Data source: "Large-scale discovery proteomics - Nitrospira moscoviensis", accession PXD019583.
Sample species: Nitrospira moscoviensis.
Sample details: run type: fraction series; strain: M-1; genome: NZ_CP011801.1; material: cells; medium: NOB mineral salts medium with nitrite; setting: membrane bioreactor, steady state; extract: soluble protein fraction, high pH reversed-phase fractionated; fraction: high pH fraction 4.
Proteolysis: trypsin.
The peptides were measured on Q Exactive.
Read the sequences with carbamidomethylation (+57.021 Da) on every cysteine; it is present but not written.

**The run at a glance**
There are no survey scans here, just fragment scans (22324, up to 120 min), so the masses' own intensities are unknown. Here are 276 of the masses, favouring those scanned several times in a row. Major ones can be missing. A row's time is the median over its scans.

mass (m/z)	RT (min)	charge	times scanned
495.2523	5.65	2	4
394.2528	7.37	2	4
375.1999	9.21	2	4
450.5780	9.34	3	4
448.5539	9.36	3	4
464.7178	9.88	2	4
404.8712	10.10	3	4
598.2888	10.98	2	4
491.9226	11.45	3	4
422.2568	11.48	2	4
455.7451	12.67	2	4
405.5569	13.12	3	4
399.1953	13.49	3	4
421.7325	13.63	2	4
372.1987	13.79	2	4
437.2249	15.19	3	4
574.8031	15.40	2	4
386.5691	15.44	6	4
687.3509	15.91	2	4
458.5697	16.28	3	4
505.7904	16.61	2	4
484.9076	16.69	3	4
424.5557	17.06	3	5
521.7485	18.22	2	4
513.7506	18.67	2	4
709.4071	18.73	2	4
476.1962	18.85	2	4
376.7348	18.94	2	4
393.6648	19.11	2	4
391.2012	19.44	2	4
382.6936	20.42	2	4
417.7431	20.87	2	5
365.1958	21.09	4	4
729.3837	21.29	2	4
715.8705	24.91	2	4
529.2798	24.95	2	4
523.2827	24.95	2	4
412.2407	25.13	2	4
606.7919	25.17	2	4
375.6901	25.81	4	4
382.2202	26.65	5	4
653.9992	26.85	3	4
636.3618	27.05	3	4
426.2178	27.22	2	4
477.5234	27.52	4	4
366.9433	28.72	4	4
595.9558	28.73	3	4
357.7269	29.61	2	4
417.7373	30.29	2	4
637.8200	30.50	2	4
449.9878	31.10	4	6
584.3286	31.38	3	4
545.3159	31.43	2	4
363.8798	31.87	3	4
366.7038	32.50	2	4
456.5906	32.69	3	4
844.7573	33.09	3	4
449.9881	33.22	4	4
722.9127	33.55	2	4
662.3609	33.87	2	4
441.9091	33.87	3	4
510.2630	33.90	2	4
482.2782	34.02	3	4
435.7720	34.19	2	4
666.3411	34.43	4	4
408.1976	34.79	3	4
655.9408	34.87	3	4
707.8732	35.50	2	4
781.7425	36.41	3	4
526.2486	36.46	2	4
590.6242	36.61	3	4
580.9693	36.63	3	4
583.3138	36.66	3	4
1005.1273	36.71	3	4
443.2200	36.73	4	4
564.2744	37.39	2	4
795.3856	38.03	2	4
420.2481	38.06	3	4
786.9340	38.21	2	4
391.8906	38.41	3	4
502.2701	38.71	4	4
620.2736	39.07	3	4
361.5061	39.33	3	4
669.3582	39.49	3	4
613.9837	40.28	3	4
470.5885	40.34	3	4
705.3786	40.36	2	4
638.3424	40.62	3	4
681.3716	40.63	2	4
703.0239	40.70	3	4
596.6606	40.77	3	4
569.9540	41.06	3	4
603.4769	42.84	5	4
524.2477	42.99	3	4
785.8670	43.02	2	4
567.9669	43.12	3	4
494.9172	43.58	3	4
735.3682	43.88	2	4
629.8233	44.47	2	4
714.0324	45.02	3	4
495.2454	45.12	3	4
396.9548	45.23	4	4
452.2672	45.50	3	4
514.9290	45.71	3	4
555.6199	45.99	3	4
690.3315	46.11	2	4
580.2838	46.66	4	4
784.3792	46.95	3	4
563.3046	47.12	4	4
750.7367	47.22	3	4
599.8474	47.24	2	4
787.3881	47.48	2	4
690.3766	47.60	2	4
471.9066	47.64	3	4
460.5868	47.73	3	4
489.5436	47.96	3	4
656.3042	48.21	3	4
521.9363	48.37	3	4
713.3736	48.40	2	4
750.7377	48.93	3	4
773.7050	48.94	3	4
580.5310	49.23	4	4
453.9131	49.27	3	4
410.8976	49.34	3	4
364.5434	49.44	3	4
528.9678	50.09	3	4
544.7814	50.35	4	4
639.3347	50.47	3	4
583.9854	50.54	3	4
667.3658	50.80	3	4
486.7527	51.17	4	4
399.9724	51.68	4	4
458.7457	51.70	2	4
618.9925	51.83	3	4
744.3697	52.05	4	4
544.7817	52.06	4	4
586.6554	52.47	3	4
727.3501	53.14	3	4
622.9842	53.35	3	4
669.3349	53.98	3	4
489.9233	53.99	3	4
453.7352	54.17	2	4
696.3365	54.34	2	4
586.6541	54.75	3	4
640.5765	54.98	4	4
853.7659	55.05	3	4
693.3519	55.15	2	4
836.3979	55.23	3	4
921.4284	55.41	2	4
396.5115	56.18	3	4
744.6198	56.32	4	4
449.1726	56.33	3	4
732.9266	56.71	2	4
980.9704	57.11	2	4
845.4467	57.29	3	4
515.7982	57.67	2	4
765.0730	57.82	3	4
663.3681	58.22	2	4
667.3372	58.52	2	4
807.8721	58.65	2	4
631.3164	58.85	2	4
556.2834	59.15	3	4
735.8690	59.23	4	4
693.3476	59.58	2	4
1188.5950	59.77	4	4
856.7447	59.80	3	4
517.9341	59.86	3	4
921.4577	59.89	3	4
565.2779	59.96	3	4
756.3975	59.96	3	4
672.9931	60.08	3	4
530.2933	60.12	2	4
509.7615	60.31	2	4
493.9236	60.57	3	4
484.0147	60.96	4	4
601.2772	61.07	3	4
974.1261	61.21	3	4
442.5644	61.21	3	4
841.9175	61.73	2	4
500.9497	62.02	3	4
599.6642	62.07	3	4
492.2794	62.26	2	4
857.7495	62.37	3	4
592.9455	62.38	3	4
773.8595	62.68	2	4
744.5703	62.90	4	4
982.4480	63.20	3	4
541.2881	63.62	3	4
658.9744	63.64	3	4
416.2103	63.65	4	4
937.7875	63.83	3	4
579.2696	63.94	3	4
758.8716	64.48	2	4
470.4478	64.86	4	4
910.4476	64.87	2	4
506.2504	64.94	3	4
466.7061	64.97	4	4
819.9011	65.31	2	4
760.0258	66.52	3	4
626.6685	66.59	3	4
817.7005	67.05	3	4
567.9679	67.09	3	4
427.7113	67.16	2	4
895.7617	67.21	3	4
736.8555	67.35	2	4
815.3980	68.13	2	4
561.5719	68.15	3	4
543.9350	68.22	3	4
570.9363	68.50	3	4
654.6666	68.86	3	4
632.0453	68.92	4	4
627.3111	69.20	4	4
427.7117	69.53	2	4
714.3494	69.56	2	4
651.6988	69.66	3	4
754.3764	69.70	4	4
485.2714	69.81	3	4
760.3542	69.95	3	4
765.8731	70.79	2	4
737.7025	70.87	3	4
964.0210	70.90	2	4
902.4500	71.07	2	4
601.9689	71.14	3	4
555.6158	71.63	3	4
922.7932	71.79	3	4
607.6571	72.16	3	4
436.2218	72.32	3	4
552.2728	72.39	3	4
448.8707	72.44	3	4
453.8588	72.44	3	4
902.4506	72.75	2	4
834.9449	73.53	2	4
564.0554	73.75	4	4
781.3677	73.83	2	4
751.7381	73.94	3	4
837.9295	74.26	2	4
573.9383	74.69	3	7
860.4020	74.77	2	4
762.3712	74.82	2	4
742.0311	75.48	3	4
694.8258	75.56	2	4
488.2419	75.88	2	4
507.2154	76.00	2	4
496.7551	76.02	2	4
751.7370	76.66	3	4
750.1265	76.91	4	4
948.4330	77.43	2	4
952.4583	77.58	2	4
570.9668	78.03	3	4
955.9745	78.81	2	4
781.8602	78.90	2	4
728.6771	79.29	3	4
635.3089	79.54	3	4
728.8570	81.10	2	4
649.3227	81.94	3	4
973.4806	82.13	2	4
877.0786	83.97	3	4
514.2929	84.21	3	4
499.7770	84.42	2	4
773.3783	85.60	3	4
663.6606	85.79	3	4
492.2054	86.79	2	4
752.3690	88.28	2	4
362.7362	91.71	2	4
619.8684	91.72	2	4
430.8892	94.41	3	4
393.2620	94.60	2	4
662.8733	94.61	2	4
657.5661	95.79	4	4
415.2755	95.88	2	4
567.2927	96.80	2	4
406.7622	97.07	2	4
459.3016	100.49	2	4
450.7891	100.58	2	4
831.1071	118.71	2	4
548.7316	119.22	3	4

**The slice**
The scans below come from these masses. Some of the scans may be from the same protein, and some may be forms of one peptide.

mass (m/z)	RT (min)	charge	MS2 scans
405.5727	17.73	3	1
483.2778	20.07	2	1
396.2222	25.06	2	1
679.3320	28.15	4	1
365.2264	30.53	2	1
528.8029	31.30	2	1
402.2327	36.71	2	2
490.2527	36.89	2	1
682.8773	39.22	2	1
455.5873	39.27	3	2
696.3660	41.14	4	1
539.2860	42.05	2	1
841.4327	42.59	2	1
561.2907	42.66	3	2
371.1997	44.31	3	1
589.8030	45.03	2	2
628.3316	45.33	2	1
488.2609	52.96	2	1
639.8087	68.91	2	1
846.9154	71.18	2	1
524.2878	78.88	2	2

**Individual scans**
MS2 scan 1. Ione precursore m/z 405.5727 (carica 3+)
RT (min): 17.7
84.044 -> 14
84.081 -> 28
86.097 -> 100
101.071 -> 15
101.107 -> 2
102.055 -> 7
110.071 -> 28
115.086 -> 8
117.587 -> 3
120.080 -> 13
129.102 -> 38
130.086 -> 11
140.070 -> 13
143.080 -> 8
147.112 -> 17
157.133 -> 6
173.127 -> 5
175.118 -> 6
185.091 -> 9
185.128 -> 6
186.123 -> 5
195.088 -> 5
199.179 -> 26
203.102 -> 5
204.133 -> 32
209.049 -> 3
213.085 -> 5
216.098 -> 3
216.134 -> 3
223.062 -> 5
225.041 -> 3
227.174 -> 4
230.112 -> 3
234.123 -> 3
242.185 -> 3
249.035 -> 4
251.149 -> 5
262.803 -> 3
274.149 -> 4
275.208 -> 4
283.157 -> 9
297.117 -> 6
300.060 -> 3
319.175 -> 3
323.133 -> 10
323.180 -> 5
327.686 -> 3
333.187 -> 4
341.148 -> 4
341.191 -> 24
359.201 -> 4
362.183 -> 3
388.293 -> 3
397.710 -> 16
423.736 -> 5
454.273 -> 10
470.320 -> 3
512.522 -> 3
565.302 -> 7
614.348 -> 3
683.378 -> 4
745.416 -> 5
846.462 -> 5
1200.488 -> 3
Labelled peaks: 84.04 = immonium Q-NH3; 84.08 = immonium K-NH3; 86.10 = immonium L/I; 101.07 = immonium Q; 101.11 = immonium K; 129.10 = y1-H2O; 130.09 = y1-NH3; 147.11 = y1; 199.18 = a2; 227.17 = b2; 275.21 = y2; 388.29 = y3; 423.74 = y7++; 614.35 = y5-NH3; 745.42 = y6; 846.46 = y7
Putative peptide: LIAATNQDLKK (0.99)
Source protein: Acetoacetate metabolism regulatory protein AtoC (atoC, A0A0K2GF92)

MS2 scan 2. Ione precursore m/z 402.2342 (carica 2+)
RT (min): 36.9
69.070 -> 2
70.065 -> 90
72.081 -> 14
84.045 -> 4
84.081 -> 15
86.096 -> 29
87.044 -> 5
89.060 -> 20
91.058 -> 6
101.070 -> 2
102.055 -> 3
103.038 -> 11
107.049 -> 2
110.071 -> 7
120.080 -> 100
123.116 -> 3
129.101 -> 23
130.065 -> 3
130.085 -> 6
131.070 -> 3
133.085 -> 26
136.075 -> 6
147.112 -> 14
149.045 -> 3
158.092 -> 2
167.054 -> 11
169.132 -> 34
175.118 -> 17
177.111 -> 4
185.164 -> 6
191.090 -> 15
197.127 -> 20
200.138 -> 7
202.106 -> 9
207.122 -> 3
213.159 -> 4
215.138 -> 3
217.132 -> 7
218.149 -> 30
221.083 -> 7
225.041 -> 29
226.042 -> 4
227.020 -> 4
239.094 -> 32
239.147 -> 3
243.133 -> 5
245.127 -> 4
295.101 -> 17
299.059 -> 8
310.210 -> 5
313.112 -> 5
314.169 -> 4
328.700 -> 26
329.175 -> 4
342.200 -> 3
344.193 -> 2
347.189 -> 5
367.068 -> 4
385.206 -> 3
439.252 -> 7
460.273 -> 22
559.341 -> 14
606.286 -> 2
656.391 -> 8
Labelled peaks: 70.07 = immonium P; 72.08 = immonium V; 84.05 = immonium E-H2O; 84.08 = immonium K-NH3; 86.10 = immonium L/I; 102.06 = immonium E; 120.08 = immonium F; 129.10 = y1-H2O; 130.09 = y1-NH3; 147.11 = y1; 169.13 = PV-CO internal; 185.16 = VL-CO internal; 197.13 = PV internal; 200.14 = y2-H2O; 213.16 = VL internal; 215.14 = LE-CO internal; 217.13 = a2; 218.15 = y2; 243.13 = LE internal; 245.13 = b2; 310.21 = PVL internal; 314.17 = LEA internal; 328.70 = y6++; 329.18 = y3-H2O; 342.20 = VLE internal; 344.19 = b3; 347.19 = y3; 439.25 = PVLE internal; 460.27 = y4; 559.34 = y5; 656.39 = y6
Putative peptide: FPVLEAK (0.99)
Source protein: MOSC domain-containing protein (NITMOv2_1080, A0A0K2G966)

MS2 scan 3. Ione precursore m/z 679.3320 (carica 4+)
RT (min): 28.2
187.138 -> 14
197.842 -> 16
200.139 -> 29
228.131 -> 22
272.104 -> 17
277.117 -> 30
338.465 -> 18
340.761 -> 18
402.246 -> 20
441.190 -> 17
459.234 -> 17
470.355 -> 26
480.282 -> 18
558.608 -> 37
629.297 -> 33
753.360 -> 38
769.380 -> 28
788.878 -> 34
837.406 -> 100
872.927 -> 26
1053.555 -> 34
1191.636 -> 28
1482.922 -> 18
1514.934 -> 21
Labelled peaks: 200.14 = a2; 228.13 = b2; 558.61 = y15+++; 753.36 = y13++; 769.38 = y6; 788.88 = y14++; 837.41 = y15++; 872.93 = y16++; 1053.56 = y9
Putative peptide: QVLGPGQGTMAPAGEEHGVKNHTNQR as its M+1 isotope (0.90)
Source protein: Cupin type-2 domain-containing protein (NITMOv2_3236, A0A0K2GFA1)

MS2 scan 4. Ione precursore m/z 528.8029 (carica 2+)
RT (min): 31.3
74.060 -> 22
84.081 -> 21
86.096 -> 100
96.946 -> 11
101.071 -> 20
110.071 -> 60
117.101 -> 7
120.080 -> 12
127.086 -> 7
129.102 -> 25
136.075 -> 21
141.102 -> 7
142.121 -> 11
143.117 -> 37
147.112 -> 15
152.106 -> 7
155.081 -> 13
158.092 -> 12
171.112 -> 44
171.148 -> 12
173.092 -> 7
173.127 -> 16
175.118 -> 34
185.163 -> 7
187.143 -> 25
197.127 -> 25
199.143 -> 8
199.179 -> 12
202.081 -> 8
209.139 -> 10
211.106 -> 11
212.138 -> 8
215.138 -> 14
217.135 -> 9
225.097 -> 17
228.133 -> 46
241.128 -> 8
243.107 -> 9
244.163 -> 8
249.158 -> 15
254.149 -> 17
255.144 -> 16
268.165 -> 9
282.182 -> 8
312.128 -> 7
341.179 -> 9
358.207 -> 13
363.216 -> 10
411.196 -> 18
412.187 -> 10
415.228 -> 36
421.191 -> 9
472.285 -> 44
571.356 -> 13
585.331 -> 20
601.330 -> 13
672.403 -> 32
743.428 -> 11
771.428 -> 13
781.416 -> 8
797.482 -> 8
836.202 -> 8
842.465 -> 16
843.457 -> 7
Labelled peaks: 74.06 = immonium T; 84.08 = immonium K-NH3; 86.10 = immonium L/I; 129.10 = y1-H2O; 147.11 = y1; 187.14 = a2; 197.13 = b2-H2O; 215.14 = b2; 228.13 = GIG internal; 268.17 = b3-H2O; 341.18 = y3-NH3; 358.21 = y3; 415.23 = y4; 585.33 = y6; 771.43 = y8; 842.47 = y9
Putative peptide: LTASVGIGPNK (0.99)
Source protein: DNA polymerase IV (dbh, A0A0K2GIQ3)

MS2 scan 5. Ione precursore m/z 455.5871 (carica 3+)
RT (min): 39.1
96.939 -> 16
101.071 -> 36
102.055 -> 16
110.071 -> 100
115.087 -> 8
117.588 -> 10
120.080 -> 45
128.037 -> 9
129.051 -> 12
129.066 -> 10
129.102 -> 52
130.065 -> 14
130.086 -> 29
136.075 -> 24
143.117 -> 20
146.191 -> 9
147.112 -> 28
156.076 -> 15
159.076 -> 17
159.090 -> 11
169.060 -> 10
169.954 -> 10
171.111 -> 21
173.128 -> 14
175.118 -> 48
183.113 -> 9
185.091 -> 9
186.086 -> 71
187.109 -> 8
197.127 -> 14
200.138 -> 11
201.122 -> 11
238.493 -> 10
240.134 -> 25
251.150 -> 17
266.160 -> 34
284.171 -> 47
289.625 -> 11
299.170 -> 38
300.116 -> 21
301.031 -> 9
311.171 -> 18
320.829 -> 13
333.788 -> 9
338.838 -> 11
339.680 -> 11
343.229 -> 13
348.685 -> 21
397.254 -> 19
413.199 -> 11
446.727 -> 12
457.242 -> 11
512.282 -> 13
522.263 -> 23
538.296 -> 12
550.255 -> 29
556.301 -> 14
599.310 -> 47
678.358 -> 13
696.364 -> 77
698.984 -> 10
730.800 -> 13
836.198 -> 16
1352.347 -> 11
Labelled peaks: 101.07 = immonium Q; 110.07 = immonium H; 129.10 = y1-H2O; 130.09 = y1-NH3; 143.12 = a2; 147.11 = y1; 171.11 = b2; 266.16 = y2-H2O; 284.17 = y2; 299.17 = b3; 300.12 = PSD internal; 339.68 = y6-H2O++; 348.69 = y6++; 397.25 = y3; 413.20 = LPSD internal; 512.28 = y4; 538.30 = b6-H2O; 550.26 = PSDLH internal; 556.30 = b6; 599.31 = y5; 678.36 = y6-H2O; 696.36 = y6
Putative peptide: IGQVSALPSDLHK (0.99)
Source protein: KOW domain-containing protein (NITMOv2_3301, A0A0K2GFR2)

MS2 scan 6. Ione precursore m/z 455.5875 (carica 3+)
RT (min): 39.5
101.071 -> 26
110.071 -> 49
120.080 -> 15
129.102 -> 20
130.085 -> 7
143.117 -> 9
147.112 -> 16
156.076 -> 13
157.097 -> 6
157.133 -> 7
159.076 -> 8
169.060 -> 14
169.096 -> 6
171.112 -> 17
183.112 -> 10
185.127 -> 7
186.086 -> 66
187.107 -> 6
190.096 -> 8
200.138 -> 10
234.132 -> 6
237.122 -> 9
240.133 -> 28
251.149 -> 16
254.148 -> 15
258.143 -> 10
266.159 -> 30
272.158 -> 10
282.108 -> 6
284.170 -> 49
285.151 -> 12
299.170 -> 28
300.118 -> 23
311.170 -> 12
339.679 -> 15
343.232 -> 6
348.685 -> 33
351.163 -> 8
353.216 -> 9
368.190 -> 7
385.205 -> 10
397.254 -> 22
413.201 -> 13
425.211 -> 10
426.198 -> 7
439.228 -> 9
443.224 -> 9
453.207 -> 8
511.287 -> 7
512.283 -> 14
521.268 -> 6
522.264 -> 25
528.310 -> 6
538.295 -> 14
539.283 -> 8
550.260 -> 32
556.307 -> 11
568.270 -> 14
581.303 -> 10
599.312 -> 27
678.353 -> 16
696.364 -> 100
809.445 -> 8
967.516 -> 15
The same precursor as scan 5 and at about the same time. The peaks in common include scan 5's b6, y1, y2, y3, y4, y5, y6 and y6++.
Labelled peaks: 101.07 = immonium Q; 110.07 = immonium H; 129.10 = y1-H2O; 130.09 = y1-NH3; 143.12 = a2; 147.11 = y1; 157.13 = AL-CO internal; 159.08 = SA internal; 169.10 = VS-H2O internal; 171.11 = b2; 185.13 = AL internal; 186.09 = GQ internal; 187.11 = VS internal; 240.13 = VSA-H2O internal; 251.15 = LH internal; 254.15 = SAL-H2O internal; 258.14 = VSA internal; 266.16 = y2-H2O; 272.16 = SAL internal; 282.11 = PSD-H2O internal; 284.17 = y2; 299.17 = b3; 300.12 = PSD internal; 339.68 = y6-H2O++; 348.69 = y6++; 397.25 = y3; 413.20 = LPSD internal; 453.21 = SDLH internal; 512.28 = y4; 528.31 = a6; 538.30 = b6-H2O; 539.28 = b6-NH3; 550.26 = PSDLH internal; 556.31 = b6; 581.30 = y5-H2O; 599.31 = y5; 678.35 = y6-H2O; 696.36 = y6; 809.45 = y7; 967.52 = y9
Putative peptide: IGQVSALPSDLHK (0.99)
Source protein: KOW domain-containing protein (NITMOv2_3301, A0A0K2GFR2)

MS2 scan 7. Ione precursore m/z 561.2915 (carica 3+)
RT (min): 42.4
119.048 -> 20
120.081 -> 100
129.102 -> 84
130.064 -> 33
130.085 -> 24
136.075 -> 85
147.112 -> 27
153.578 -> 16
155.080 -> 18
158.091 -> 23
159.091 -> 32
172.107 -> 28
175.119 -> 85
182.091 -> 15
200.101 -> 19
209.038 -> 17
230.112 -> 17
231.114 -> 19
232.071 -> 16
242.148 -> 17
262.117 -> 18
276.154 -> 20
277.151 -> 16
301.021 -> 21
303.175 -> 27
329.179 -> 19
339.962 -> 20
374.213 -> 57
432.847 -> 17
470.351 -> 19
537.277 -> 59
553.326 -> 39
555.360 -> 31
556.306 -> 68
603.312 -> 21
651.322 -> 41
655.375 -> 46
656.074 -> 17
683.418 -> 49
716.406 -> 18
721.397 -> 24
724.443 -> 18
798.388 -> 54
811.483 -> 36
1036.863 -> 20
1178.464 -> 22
Labelled peaks: 120.08 = immonium F; 136.08 = immonium Y; 158.09 = y1-NH3; 175.12 = y1; 200.10 = AGA internal; 230.11 = TQ internal; 262.12 = FN internal; 303.18 = y3; 329.18 = b3; 374.21 = y4; 537.28 = y5; 556.31 = b6; 651.32 = y6; 655.38 = b7; 798.39 = y7
Putative peptide: KAEGVAVTQFNYAGAR (0.99)
Source protein: Magnesium transport protein CorA (corA, A0A0K2GKM9)

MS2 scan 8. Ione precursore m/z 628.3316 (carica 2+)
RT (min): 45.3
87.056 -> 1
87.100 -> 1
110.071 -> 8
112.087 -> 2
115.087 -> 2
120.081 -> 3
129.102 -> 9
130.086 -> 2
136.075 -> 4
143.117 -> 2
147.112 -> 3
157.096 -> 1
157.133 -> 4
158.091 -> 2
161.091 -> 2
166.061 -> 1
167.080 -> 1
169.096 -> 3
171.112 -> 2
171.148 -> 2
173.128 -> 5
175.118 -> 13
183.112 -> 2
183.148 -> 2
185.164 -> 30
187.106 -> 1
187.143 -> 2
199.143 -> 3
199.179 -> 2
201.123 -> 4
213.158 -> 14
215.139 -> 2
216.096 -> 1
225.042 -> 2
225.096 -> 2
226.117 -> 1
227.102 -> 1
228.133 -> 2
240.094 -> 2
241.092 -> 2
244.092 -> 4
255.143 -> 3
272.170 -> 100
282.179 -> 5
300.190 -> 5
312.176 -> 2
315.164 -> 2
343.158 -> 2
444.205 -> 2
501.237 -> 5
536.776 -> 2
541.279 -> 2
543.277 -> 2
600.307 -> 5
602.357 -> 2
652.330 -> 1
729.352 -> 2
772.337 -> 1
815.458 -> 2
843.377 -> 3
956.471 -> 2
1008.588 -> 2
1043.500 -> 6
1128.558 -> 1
Labelled peaks: 87.06 = immonium N; 112.09 = immonium R-NH3; 129.10 = VG-CO internal; 157.10 = VG internal; 158.09 = y1-NH3; 169.10 = VS-H2O internal; 173.13 = SL-CO internal; 175.12 = y1; 183.11 = SL-H2O internal; 185.16 = a2; 187.11 = VS internal; 201.12 = SL internal; 213.16 = b2; 216.10 = NE-CO internal; 228.13 = LN internal; 244.09 = NE internal; 255.14 = y2-NH3; 272.17 = y2; 282.18 = b3-H2O; 300.19 = b3; 315.16 = SLN internal; 343.16 = NEV internal; 444.21 = SLNE internal; 501.24 = y5; 600.31 = y6; 729.35 = y7; 956.47 = y9; 1043.50 = y10
Putative peptide: LVSLNEVGGDPR (0.99)
Source protein: Malto-oligosyltrehalose synthase (NITMOv2_3876, A0A0K2GH20)

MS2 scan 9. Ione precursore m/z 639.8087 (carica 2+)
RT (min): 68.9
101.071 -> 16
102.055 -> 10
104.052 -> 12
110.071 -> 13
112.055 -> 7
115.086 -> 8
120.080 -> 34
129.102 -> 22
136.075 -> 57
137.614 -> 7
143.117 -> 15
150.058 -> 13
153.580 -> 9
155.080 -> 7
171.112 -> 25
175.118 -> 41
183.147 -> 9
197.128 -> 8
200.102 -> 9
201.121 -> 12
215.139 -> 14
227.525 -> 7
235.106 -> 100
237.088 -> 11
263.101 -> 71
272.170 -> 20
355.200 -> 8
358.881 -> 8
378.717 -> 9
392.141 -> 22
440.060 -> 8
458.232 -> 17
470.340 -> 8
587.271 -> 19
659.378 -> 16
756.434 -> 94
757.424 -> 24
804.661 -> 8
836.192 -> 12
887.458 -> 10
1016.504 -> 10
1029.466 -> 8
Labelled peaks: 101.07 = immonium Q; 102.06 = immonium E; 104.05 = immonium M; 120.08 = immonium F; 143.12 = GL-CO internal; 171.11 = GL internal; 175.12 = y1; 235.11 = a2; 263.10 = b2; 378.72 = y7++; 392.14 = b3; 659.38 = y6; 756.43 = y7; 887.46 = y8; 1016.50 = y9
Putative peptide: DFEMPSGLVQR (0.99)
Source protein: Putative Penicillin-binding protein 1B (NITMOv2_4097, A0A0K2GI04)

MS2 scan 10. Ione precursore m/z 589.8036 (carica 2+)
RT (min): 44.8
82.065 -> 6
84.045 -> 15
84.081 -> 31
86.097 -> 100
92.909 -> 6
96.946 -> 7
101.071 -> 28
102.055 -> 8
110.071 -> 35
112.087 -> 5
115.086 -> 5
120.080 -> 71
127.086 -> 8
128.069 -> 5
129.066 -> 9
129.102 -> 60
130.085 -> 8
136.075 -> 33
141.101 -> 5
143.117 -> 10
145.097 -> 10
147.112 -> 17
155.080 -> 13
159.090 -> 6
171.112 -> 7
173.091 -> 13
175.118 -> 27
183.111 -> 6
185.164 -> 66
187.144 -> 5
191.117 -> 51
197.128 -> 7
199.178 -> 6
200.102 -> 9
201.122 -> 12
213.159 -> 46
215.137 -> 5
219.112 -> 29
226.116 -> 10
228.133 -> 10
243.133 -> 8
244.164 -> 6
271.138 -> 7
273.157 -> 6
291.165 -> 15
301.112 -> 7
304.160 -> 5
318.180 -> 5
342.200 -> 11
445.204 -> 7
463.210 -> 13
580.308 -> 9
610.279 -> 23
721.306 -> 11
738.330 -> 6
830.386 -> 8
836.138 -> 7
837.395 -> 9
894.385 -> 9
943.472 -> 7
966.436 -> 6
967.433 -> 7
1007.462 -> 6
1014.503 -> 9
Labelled peaks: 84.05 = immonium E-H2O; 84.08 = immonium K-NH3; 86.10 = immonium L/I; 101.07 = immonium Q; 102.06 = immonium E; 120.08 = immonium F; 129.10 = y1-H2O; 130.09 = y1-NH3; 147.11 = y1; 185.16 = a2; 213.16 = b2; 215.14 = LE-CO internal; 228.13 = VQ internal; 243.13 = LE internal; 273.16 = y3-H2O; 291.17 = y3; 342.20 = b3; 445.20 = y5-H2O; 463.21 = y5; 610.28 = y6; 721.31 = y7-NH3; 738.33 = y7; 837.40 = y8; 966.44 = y9; 967.43 = y9 M+1
Putative peptide: VLEVQFGDGSK (0.99)
Source protein: KOW domain-containing protein (NITMOv2_3301, A0A0K2GFR2)

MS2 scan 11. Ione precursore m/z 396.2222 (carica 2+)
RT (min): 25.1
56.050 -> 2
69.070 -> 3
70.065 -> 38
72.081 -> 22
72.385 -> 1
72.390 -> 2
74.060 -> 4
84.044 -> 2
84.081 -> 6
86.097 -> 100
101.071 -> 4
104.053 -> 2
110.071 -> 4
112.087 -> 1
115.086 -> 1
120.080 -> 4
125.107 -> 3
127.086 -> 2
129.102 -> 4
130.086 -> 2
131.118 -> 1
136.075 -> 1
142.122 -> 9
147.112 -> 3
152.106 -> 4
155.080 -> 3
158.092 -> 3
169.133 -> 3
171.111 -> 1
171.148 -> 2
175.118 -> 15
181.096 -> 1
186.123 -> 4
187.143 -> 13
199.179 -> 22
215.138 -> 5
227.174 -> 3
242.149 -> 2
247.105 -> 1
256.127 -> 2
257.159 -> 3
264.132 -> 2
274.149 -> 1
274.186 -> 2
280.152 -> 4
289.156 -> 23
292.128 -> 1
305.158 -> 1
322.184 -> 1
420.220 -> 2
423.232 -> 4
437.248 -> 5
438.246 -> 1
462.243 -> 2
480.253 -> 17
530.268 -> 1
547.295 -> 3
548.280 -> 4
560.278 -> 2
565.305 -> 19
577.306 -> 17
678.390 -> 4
Labelled peaks: 70.07 = immonium P; 74.06 = immonium T; 86.10 = immonium L/I; 112.09 = immonium R-NH3; 120.08 = immonium F; 127.09 = PG-CO internal; 155.08 = PG internal; 158.09 = y1-NH3; 175.12 = y1; 187.14 = a2; 215.14 = b2; 256.13 = TPG internal; 280.15 = y5-H2O++; 289.16 = y5++; 305.16 = y2-NH3; 322.18 = y2; 423.23 = y3; 462.24 = y4-H2O; 480.25 = y4; 560.28 = y5-NH3; 577.31 = y5
Putative peptide: LTPGTFR (0.95)
Source protein: Putative Nitrite oxidoreductase, membrane subunit (NITMOv2_3617, A0A0K2GGP7)

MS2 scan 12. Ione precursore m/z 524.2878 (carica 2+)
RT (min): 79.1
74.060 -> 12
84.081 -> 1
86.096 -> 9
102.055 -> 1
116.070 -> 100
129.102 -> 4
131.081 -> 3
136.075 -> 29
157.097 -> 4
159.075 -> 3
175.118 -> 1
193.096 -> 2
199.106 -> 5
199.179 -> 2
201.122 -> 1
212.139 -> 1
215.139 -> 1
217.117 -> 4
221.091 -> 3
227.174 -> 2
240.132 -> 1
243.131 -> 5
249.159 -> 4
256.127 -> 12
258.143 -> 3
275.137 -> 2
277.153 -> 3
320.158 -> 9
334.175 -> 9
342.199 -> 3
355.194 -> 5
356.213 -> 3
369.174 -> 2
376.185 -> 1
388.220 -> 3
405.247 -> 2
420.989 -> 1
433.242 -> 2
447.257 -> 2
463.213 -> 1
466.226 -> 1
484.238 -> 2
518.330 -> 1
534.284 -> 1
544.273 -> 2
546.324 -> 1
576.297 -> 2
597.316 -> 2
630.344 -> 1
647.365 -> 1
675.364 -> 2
Labelled peaks: 74.06 = immonium T; 86.10 = immonium L/I; 102.06 = immonium E; 116.07 = y1; 129.10 = a2; 131.08 = GT-CO internal; 136.08 = immonium Y; 157.10 = b2; 159.08 = GT internal; 193.10 = GY-CO internal; 199.11 = y2-H2O; 199.18 = LL-CO internal; 215.14 = LE-CO internal; 217.12 = y2; 221.09 = GY internal; 227.17 = LL internal; 240.13 = VGT-H2O internal; 243.13 = LE internal; 249.16 = YL-CO internal; 256.13 = y3-H2O; 258.14 = VGT internal; 277.15 = YL internal; 320.16 = b3; 334.18 = GYL internal; 342.20 = LEV internal; 355.19 = y4-H2O; 356.21 = LLE internal; 405.25 = a4; 433.24 = b4; 447.26 = GYLL internal; 484.24 = y5-H2O; 518.33 = a5; 546.32 = b5; 597.32 = y6-H2O; 675.36 = b6
Putative peptide: VGYLLEVGTP (0.99)
Source protein: 50S ribosomal protein L30 (rpmD, A0A0K2GAL7)

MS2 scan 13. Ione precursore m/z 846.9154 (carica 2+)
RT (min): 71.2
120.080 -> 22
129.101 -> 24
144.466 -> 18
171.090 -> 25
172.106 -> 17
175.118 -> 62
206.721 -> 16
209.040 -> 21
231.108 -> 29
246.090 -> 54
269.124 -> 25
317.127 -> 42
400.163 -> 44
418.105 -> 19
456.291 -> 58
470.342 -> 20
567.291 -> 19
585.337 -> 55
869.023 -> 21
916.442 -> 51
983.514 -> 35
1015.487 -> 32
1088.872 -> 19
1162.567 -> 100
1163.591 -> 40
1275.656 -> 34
Labelled peaks: 120.08 = immonium F; 175.12 = y1; 246.09 = b2; 317.13 = b3; 400.16 = b4-H2O; 456.29 = y4; 585.34 = y5; 916.44 = y8; 1015.49 = y9; 1162.57 = y10; 1275.66 = y11
Putative peptide: MNATIFVTDDEPAIR (0.99)
Source protein: Acetoacetate metabolism regulatory protein AtoC (atoC, A0A0K2GF92)

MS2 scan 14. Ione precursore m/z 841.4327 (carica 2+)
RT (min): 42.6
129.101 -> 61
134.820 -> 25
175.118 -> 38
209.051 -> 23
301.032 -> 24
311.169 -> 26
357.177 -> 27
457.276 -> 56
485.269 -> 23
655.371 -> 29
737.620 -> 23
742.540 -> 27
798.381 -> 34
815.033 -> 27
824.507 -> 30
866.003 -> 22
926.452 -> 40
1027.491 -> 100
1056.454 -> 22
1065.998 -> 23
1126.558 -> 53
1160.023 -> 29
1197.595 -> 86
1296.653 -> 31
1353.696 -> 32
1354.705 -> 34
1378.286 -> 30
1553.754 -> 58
Same neutral mass as scan 7, at another charge and at about the same time. Recurring here: scan 7's b7, y1 and y7.
Labelled peaks: 175.12 = y1; 311.17 = b3-H2O; 357.18 = AEGV internal; 457.28 = a5; 485.27 = b5; 655.37 = b7; 798.38 = y7; 926.45 = y8; 1027.49 = y9; 1126.56 = y10; 1197.60 = y11; 1296.65 = y12; 1353.70 = y13; 1354.71 = y13 M+1; 1553.75 = y15
Putative peptide: KAEGVAVTQFNYAGAR (0.99)
Source protein: Magnesium transport protein CorA (corA, A0A0K2GKM9)

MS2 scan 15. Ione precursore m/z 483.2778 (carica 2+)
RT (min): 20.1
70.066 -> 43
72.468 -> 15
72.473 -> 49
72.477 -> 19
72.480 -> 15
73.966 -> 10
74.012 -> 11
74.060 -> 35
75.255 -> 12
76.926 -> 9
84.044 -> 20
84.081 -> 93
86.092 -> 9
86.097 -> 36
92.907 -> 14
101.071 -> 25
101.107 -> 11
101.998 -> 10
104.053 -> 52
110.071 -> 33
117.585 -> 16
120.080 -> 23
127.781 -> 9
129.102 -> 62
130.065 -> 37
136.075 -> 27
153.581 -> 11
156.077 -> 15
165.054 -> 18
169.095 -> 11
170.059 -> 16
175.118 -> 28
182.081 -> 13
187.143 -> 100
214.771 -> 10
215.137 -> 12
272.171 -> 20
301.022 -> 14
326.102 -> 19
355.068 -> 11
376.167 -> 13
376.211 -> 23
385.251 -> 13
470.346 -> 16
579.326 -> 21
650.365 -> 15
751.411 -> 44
Labelled peaks: 70.07 = immonium P; 74.06 = a1; 86.10 = immonium L/I; 110.07 = immonium H; 175.12 = y1; 187.14 = a2; 215.14 = b2; 272.17 = y2; 376.21 = y7++; 385.25 = y3; 579.33 = y5; 650.37 = y6; 751.41 = y7
Putative peptide: TLTAGHLPR (0.99)
Source protein: Acetoacetate metabolism regulatory protein AtoC (atoC, A0A0K2GF92)

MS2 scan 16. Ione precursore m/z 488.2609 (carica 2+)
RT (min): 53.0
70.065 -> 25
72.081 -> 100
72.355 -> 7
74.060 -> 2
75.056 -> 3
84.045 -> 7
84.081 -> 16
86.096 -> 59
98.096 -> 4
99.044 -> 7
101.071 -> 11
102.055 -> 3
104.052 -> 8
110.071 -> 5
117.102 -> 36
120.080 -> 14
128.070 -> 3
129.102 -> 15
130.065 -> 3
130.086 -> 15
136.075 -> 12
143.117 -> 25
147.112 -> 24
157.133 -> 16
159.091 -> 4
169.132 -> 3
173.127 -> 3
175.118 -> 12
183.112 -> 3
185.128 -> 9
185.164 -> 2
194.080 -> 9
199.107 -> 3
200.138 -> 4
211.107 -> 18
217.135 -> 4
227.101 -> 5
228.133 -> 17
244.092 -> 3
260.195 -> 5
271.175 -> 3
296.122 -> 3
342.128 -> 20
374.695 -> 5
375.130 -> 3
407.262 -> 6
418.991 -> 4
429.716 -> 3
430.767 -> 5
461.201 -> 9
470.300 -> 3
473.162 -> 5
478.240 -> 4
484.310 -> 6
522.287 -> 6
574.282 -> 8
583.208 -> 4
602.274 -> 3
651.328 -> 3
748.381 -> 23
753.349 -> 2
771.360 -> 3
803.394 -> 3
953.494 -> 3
Labelled peaks: 70.07 = immonium P; 72.08 = immonium V; 84.05 = immonium E-H2O; 84.08 = immonium K-NH3; 86.10 = immonium L/I; 101.07 = immonium Q; 102.06 = immonium E; 120.08 = immonium F; 129.10 = y1-H2O; 130.09 = y1-NH3; 147.11 = y1; 199.11 = PE-CO internal; 200.14 = a2; 211.11 = b2-NH3; 227.10 = PE internal; 228.13 = b2; 260.20 = y2; 342.13 = PED internal; 374.70 = y6++; 407.26 = y3; 429.72 = y7-H2O++; 522.29 = y4; 602.27 = PEDFL internal; 651.33 = y5; 748.38 = y6
Putative peptide: VQPEDFLK (0.90)
Source protein: ATP-dependent Clp protease ATP-binding subunit ClpX (clpX, A0A0K2G6R0)

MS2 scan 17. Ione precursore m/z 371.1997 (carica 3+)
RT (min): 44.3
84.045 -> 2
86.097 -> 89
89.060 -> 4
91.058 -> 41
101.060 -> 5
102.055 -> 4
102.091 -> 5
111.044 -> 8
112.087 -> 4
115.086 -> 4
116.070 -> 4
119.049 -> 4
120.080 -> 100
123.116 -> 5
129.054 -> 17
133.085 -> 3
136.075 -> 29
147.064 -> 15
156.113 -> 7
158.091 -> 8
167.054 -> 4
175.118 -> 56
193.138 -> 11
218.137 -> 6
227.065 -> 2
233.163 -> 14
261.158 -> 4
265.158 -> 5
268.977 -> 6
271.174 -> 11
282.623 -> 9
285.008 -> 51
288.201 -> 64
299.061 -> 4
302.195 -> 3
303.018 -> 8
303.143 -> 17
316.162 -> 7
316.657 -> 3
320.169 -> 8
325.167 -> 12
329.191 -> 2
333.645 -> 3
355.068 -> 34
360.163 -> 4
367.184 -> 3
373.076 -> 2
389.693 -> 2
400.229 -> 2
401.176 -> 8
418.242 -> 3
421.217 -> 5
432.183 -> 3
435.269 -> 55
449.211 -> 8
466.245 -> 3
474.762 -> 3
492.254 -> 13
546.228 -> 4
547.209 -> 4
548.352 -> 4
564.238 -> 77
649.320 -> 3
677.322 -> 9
Labelled peaks: 84.05 = immonium E-H2O; 86.10 = immonium L/I; 102.06 = immonium E; 112.09 = immonium R-NH3; 120.08 = immonium F; 136.08 = immonium Y; 158.09 = y1-NH3; 175.12 = y1; 218.14 = y3++; 233.16 = LF-CO internal; 261.16 = LF internal; 271.17 = y2-NH3; 282.62 = b4++; 288.20 = y2; 303.14 = b2-NH3; 320.17 = b2; 401.18 = RED internal; 418.24 = y3-NH3; 421.22 = a3; 432.18 = b3-NH3; 435.27 = y3; 449.21 = b3; 474.76 = y7++; 546.23 = b4-H2O; 547.21 = b4-NH3; 548.35 = y4; 564.24 = b4; 677.32 = b5
Putative peptide: YREDLFLR (0.99)
Source protein: DUF86 domain-containing protein (NITMOv2_2742, A0A0K2GEW4)

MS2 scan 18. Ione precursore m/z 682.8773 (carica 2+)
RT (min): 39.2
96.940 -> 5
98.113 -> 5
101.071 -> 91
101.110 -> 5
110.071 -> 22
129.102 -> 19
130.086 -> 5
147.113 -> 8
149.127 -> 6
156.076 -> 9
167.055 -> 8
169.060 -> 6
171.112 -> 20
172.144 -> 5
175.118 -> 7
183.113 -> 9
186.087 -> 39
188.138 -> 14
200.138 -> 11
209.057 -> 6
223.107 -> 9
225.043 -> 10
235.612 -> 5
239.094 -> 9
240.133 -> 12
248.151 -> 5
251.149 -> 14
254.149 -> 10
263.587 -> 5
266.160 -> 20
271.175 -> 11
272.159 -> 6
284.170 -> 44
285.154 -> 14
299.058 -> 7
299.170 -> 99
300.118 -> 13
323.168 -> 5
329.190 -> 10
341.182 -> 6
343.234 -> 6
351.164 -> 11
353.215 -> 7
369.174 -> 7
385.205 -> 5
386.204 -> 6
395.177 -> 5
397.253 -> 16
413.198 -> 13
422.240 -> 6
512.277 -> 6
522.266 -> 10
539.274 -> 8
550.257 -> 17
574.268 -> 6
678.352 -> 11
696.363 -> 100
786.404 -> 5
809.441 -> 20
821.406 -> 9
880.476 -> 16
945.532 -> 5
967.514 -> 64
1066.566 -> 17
Same neutral mass as scan 5, at another charge and at about the same time. Shared peaks include that scan's b2, b3, y1, y2, y3, y4 and y6.
Labelled peaks: 101.07 = immonium Q; 110.07 = immonium H; 129.10 = y1-H2O; 130.09 = y1-NH3; 147.11 = y1; 171.11 = b2; 186.09 = GQ internal; 251.15 = LH internal; 254.15 = SAL-H2O internal; 266.16 = y2-H2O; 271.18 = a3; 272.16 = SAL internal; 284.17 = y2; 285.15 = GQV internal; 299.17 = b3; 300.12 = PSD internal; 386.20 = QVSA internal; 397.25 = y3; 413.20 = LPSD internal; 512.28 = y4; 539.27 = b6-NH3; 550.26 = PSDLH internal; 678.35 = y6-H2O; 696.36 = y6; 809.44 = y7; 880.48 = y8; 967.51 = y9
Putative peptide: IGQVSALPSDLHK (0.99)
Source protein: KOW domain-containing protein (NITMOv2_3301, A0A0K2GFR2)

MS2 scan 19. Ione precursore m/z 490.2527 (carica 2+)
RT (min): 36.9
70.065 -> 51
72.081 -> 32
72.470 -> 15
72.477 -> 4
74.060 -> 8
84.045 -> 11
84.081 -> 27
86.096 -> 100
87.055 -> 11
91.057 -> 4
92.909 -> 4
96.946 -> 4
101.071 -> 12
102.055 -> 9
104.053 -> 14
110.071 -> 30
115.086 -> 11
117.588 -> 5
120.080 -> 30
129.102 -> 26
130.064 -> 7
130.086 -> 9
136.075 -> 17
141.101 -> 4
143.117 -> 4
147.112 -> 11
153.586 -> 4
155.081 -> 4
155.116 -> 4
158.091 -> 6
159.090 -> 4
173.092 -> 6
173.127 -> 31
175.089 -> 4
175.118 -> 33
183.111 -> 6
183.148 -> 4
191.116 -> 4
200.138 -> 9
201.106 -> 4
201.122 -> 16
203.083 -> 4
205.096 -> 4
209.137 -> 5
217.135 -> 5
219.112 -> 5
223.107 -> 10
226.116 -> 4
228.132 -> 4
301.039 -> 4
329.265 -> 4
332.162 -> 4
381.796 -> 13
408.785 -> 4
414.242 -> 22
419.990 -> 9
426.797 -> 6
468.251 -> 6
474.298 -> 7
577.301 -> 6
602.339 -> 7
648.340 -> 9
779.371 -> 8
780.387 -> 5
Labelled peaks: 70.07 = immonium P; 86.10 = immonium L/I; 104.05 = immonium M; 136.08 = immonium Y; 158.09 = y1-NH3; 173.13 = a2; 175.09 = MA-CO internal; 175.12 = y1; 183.11 = b2-H2O; 201.12 = b2; 203.08 = MA internal; 332.16 = b3; 414.24 = y4; 577.30 = y5; 648.34 = y6; 779.37 = y7
Putative peptide: SLMAYPAAR (0.99)
Source protein: Orotate phosphoribosyltransferase (pyrE, A0A0K2G6V4)

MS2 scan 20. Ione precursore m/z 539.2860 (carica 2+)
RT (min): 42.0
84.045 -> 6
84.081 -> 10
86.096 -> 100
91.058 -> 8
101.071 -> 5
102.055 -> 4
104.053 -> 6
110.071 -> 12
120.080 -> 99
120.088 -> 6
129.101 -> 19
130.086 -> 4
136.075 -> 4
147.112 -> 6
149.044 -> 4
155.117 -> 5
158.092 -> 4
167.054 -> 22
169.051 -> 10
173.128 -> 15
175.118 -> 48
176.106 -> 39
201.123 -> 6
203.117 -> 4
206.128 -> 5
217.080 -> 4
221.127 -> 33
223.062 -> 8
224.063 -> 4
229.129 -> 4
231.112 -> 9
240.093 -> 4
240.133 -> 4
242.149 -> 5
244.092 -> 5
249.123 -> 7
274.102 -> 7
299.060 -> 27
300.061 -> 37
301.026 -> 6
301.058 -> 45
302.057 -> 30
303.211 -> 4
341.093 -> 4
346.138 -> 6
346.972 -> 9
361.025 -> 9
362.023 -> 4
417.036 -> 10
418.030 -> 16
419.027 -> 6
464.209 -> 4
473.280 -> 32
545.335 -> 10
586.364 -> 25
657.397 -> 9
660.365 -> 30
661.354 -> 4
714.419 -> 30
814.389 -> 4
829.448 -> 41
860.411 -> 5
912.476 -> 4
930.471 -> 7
Labelled peaks: 86.10 = immonium L/I; 120.08 = immonium F; 158.09 = y1-NH3; 175.12 = y1; 217.08 = TD internal; 221.13 = a2; 229.13 = y2-NH3; 231.11 = b2-H2O; 242.15 = GAL internal; 244.09 = DGA internal; 249.12 = b2; 274.10 = TDG internal; 346.14 = b3-H2O; 473.28 = y5; 586.36 = y6; 657.40 = y7; 714.42 = y8; 829.45 = y9; 912.48 = y10-H2O
Putative peptide: FTDGALGAVAR (0.99)
Source protein: ATP-dependent Clp protease ATP-binding subunit ClpX (clpX, A0A0K2G6R0)

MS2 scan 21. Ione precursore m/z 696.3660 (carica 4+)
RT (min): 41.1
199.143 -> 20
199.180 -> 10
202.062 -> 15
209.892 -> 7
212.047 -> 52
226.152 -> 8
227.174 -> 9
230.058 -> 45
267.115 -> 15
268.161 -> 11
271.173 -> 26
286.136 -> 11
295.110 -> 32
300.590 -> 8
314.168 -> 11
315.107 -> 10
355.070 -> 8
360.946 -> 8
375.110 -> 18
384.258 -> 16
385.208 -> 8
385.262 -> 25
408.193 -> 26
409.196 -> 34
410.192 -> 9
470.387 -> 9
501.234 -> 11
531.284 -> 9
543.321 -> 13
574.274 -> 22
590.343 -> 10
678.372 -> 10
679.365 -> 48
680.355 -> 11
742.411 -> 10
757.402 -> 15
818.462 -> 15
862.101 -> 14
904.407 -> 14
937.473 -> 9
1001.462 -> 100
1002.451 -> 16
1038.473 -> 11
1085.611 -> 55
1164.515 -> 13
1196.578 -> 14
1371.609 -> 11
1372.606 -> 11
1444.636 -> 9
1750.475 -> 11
Labelled peaks: 199.14 = b2; 314.17 = b3; 385.21 = b4; 543.32 = y11++; 590.34 = y6; 818.46 = y8; 862.10 = y27+++; 1085.61 = y11; 1196.58 = b12
Putative peptide: VVDAEPGVRGDTASGGTKPAVVETGATIK (0.90)
Source protein: Elongation factor P (efp, A0A0K2GC09)

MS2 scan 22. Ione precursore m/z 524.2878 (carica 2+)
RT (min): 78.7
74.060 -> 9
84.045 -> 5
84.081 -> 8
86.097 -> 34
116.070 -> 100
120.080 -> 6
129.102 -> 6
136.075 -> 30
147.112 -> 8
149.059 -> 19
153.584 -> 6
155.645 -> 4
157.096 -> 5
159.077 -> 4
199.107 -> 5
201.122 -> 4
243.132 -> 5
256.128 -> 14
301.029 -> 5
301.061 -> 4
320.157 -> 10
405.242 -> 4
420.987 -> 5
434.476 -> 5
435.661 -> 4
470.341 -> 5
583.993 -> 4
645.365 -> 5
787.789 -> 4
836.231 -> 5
Same precursor as scan 12 and at about the same time. Shared peaks include that scan's b2, b3 and y1.
Labelled peaks: 74.06 = immonium T; 84.05 = immonium E-H2O; 86.10 = immonium L/I; 116.07 = y1; 129.10 = a2; 136.08 = immonium Y; 157.10 = b2; 159.08 = GT internal; 199.11 = y2-H2O; 243.13 = LE internal; 256.13 = y3-H2O; 320.16 = b3
Putative peptide: VGYLLEVGTP (0.90)
Source protein: 50S ribosomal protein L30 (rpmD, A0A0K2GAL7)

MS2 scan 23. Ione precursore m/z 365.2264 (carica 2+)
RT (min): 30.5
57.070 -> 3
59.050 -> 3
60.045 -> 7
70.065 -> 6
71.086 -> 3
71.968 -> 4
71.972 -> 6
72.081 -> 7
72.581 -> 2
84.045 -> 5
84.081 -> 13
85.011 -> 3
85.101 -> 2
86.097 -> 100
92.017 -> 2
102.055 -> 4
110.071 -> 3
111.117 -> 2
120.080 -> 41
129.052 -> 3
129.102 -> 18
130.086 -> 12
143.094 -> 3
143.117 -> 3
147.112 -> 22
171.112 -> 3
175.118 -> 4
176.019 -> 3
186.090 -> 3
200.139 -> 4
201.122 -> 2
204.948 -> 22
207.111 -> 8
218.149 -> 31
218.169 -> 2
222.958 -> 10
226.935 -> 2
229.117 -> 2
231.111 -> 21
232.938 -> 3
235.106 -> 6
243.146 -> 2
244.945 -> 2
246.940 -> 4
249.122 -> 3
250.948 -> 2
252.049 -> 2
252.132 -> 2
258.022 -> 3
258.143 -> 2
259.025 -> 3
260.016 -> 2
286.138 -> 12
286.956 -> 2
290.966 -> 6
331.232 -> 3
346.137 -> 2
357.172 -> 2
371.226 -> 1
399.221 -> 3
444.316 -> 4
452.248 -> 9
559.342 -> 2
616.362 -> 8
Labelled peaks: 84.08 = immonium K-NH3; 86.10 = immonium L/I; 129.10 = y1-H2O; 130.09 = y1-NH3; 143.12 = a2; 147.11 = y1; 171.11 = b2; 200.14 = y2-H2O; 201.12 = y2-NH3; 218.15 = y2; 229.12 = DL internal; 258.14 = a3; 286.14 = b3; 331.23 = y3; 371.23 = a4; 399.22 = b4; 444.32 = y4; 559.34 = y5; 616.36 = y6
Putative peptide: LGDLLAK (0.99)
Source protein: ATP-dependent Clp protease ATP-binding subunit ClpX (clpX, A0A0K2G6R0)

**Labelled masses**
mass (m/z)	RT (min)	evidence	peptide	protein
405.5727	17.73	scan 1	LIAATNQDLKK	atoC
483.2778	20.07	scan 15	TLTAGHLPR	atoC
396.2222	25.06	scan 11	LTPGTFR	Putative Nitrite oxidoreductase, membrane subunit (A0A0K2GGP7)
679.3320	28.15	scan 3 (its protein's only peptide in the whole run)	QVLGPGQGTMAPAGEEHGVKNHTNQR as its M+1 isotope	Cupin type-2 domain-containing protein (A0A0K2GFA1) (rests on one peptide)
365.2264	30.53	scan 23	LGDLLAK	clpX
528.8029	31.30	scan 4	LTASVGIGPNK	dbh
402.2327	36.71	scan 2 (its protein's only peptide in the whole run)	FPVLEAK	MOSC domain-containing protein (A0A0K2G966) (rests on one peptide)
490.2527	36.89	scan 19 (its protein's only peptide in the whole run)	SLMAYPAAR	pyrE (rests on one peptide)
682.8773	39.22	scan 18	IGQVSALPSDLHK	KOW domain-containing protein (A0A0K2GFR2)
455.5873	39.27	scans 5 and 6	IGQVSALPSDLHK	KOW domain-containing protein (A0A0K2GFR2)
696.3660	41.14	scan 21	VVDAEPGVRGDTASGGTKPAVVETGATIK	efp
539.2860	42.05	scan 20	FTDGALGAVAR	clpX
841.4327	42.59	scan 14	KAEGVAVTQFNYAGAR	corA
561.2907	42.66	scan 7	KAEGVAVTQFNYAGAR	corA
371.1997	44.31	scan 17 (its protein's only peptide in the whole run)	YREDLFLR	DUF86 domain-containing protein (A0A0K2GEW4) (rests on one peptide)
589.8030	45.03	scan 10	VLEVQFGDGSK	KOW domain-containing protein (A0A0K2GFR2)
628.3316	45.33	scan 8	LVSLNEVGGDPR	Malto-oligosyltrehalose synthase (A0A0K2GH20)
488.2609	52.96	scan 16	VQPEDFLK	clpX
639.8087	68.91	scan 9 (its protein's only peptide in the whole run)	DFEMPSGLVQR	Putative Penicillin-binding protein 1B (A0A0K2GI04) (rests on one peptide)
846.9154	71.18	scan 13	MNATIFVTDDEPAIR	atoC
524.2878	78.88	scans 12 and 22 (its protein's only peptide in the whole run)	VGYLLEVGTP	rpmD (rests on one peptide)

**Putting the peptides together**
- Scans 1, 13 and 15: 3 peptides of Acetoacetate metabolism regulatory protein AtoC (atoC, A0A0K2GF92). These scans cover residues 1-15, 280-290 and 379-387 of its 463 residues.
- Scans 5, 6, 10 and 18: 2 peptides of KOW domain-containing protein (NITMOv2_3301, A0A0K2GFR2). These scans cover residues 330-342 and 351-361 of its 375 residues.
- Scans 16, 20 and 23: 3 peptides of ATP-dependent Clp protease ATP-binding subunit ClpX (clpX, A0A0K2G6R0). These scans cover residues 279-293 and 346-356 of its 418 residues.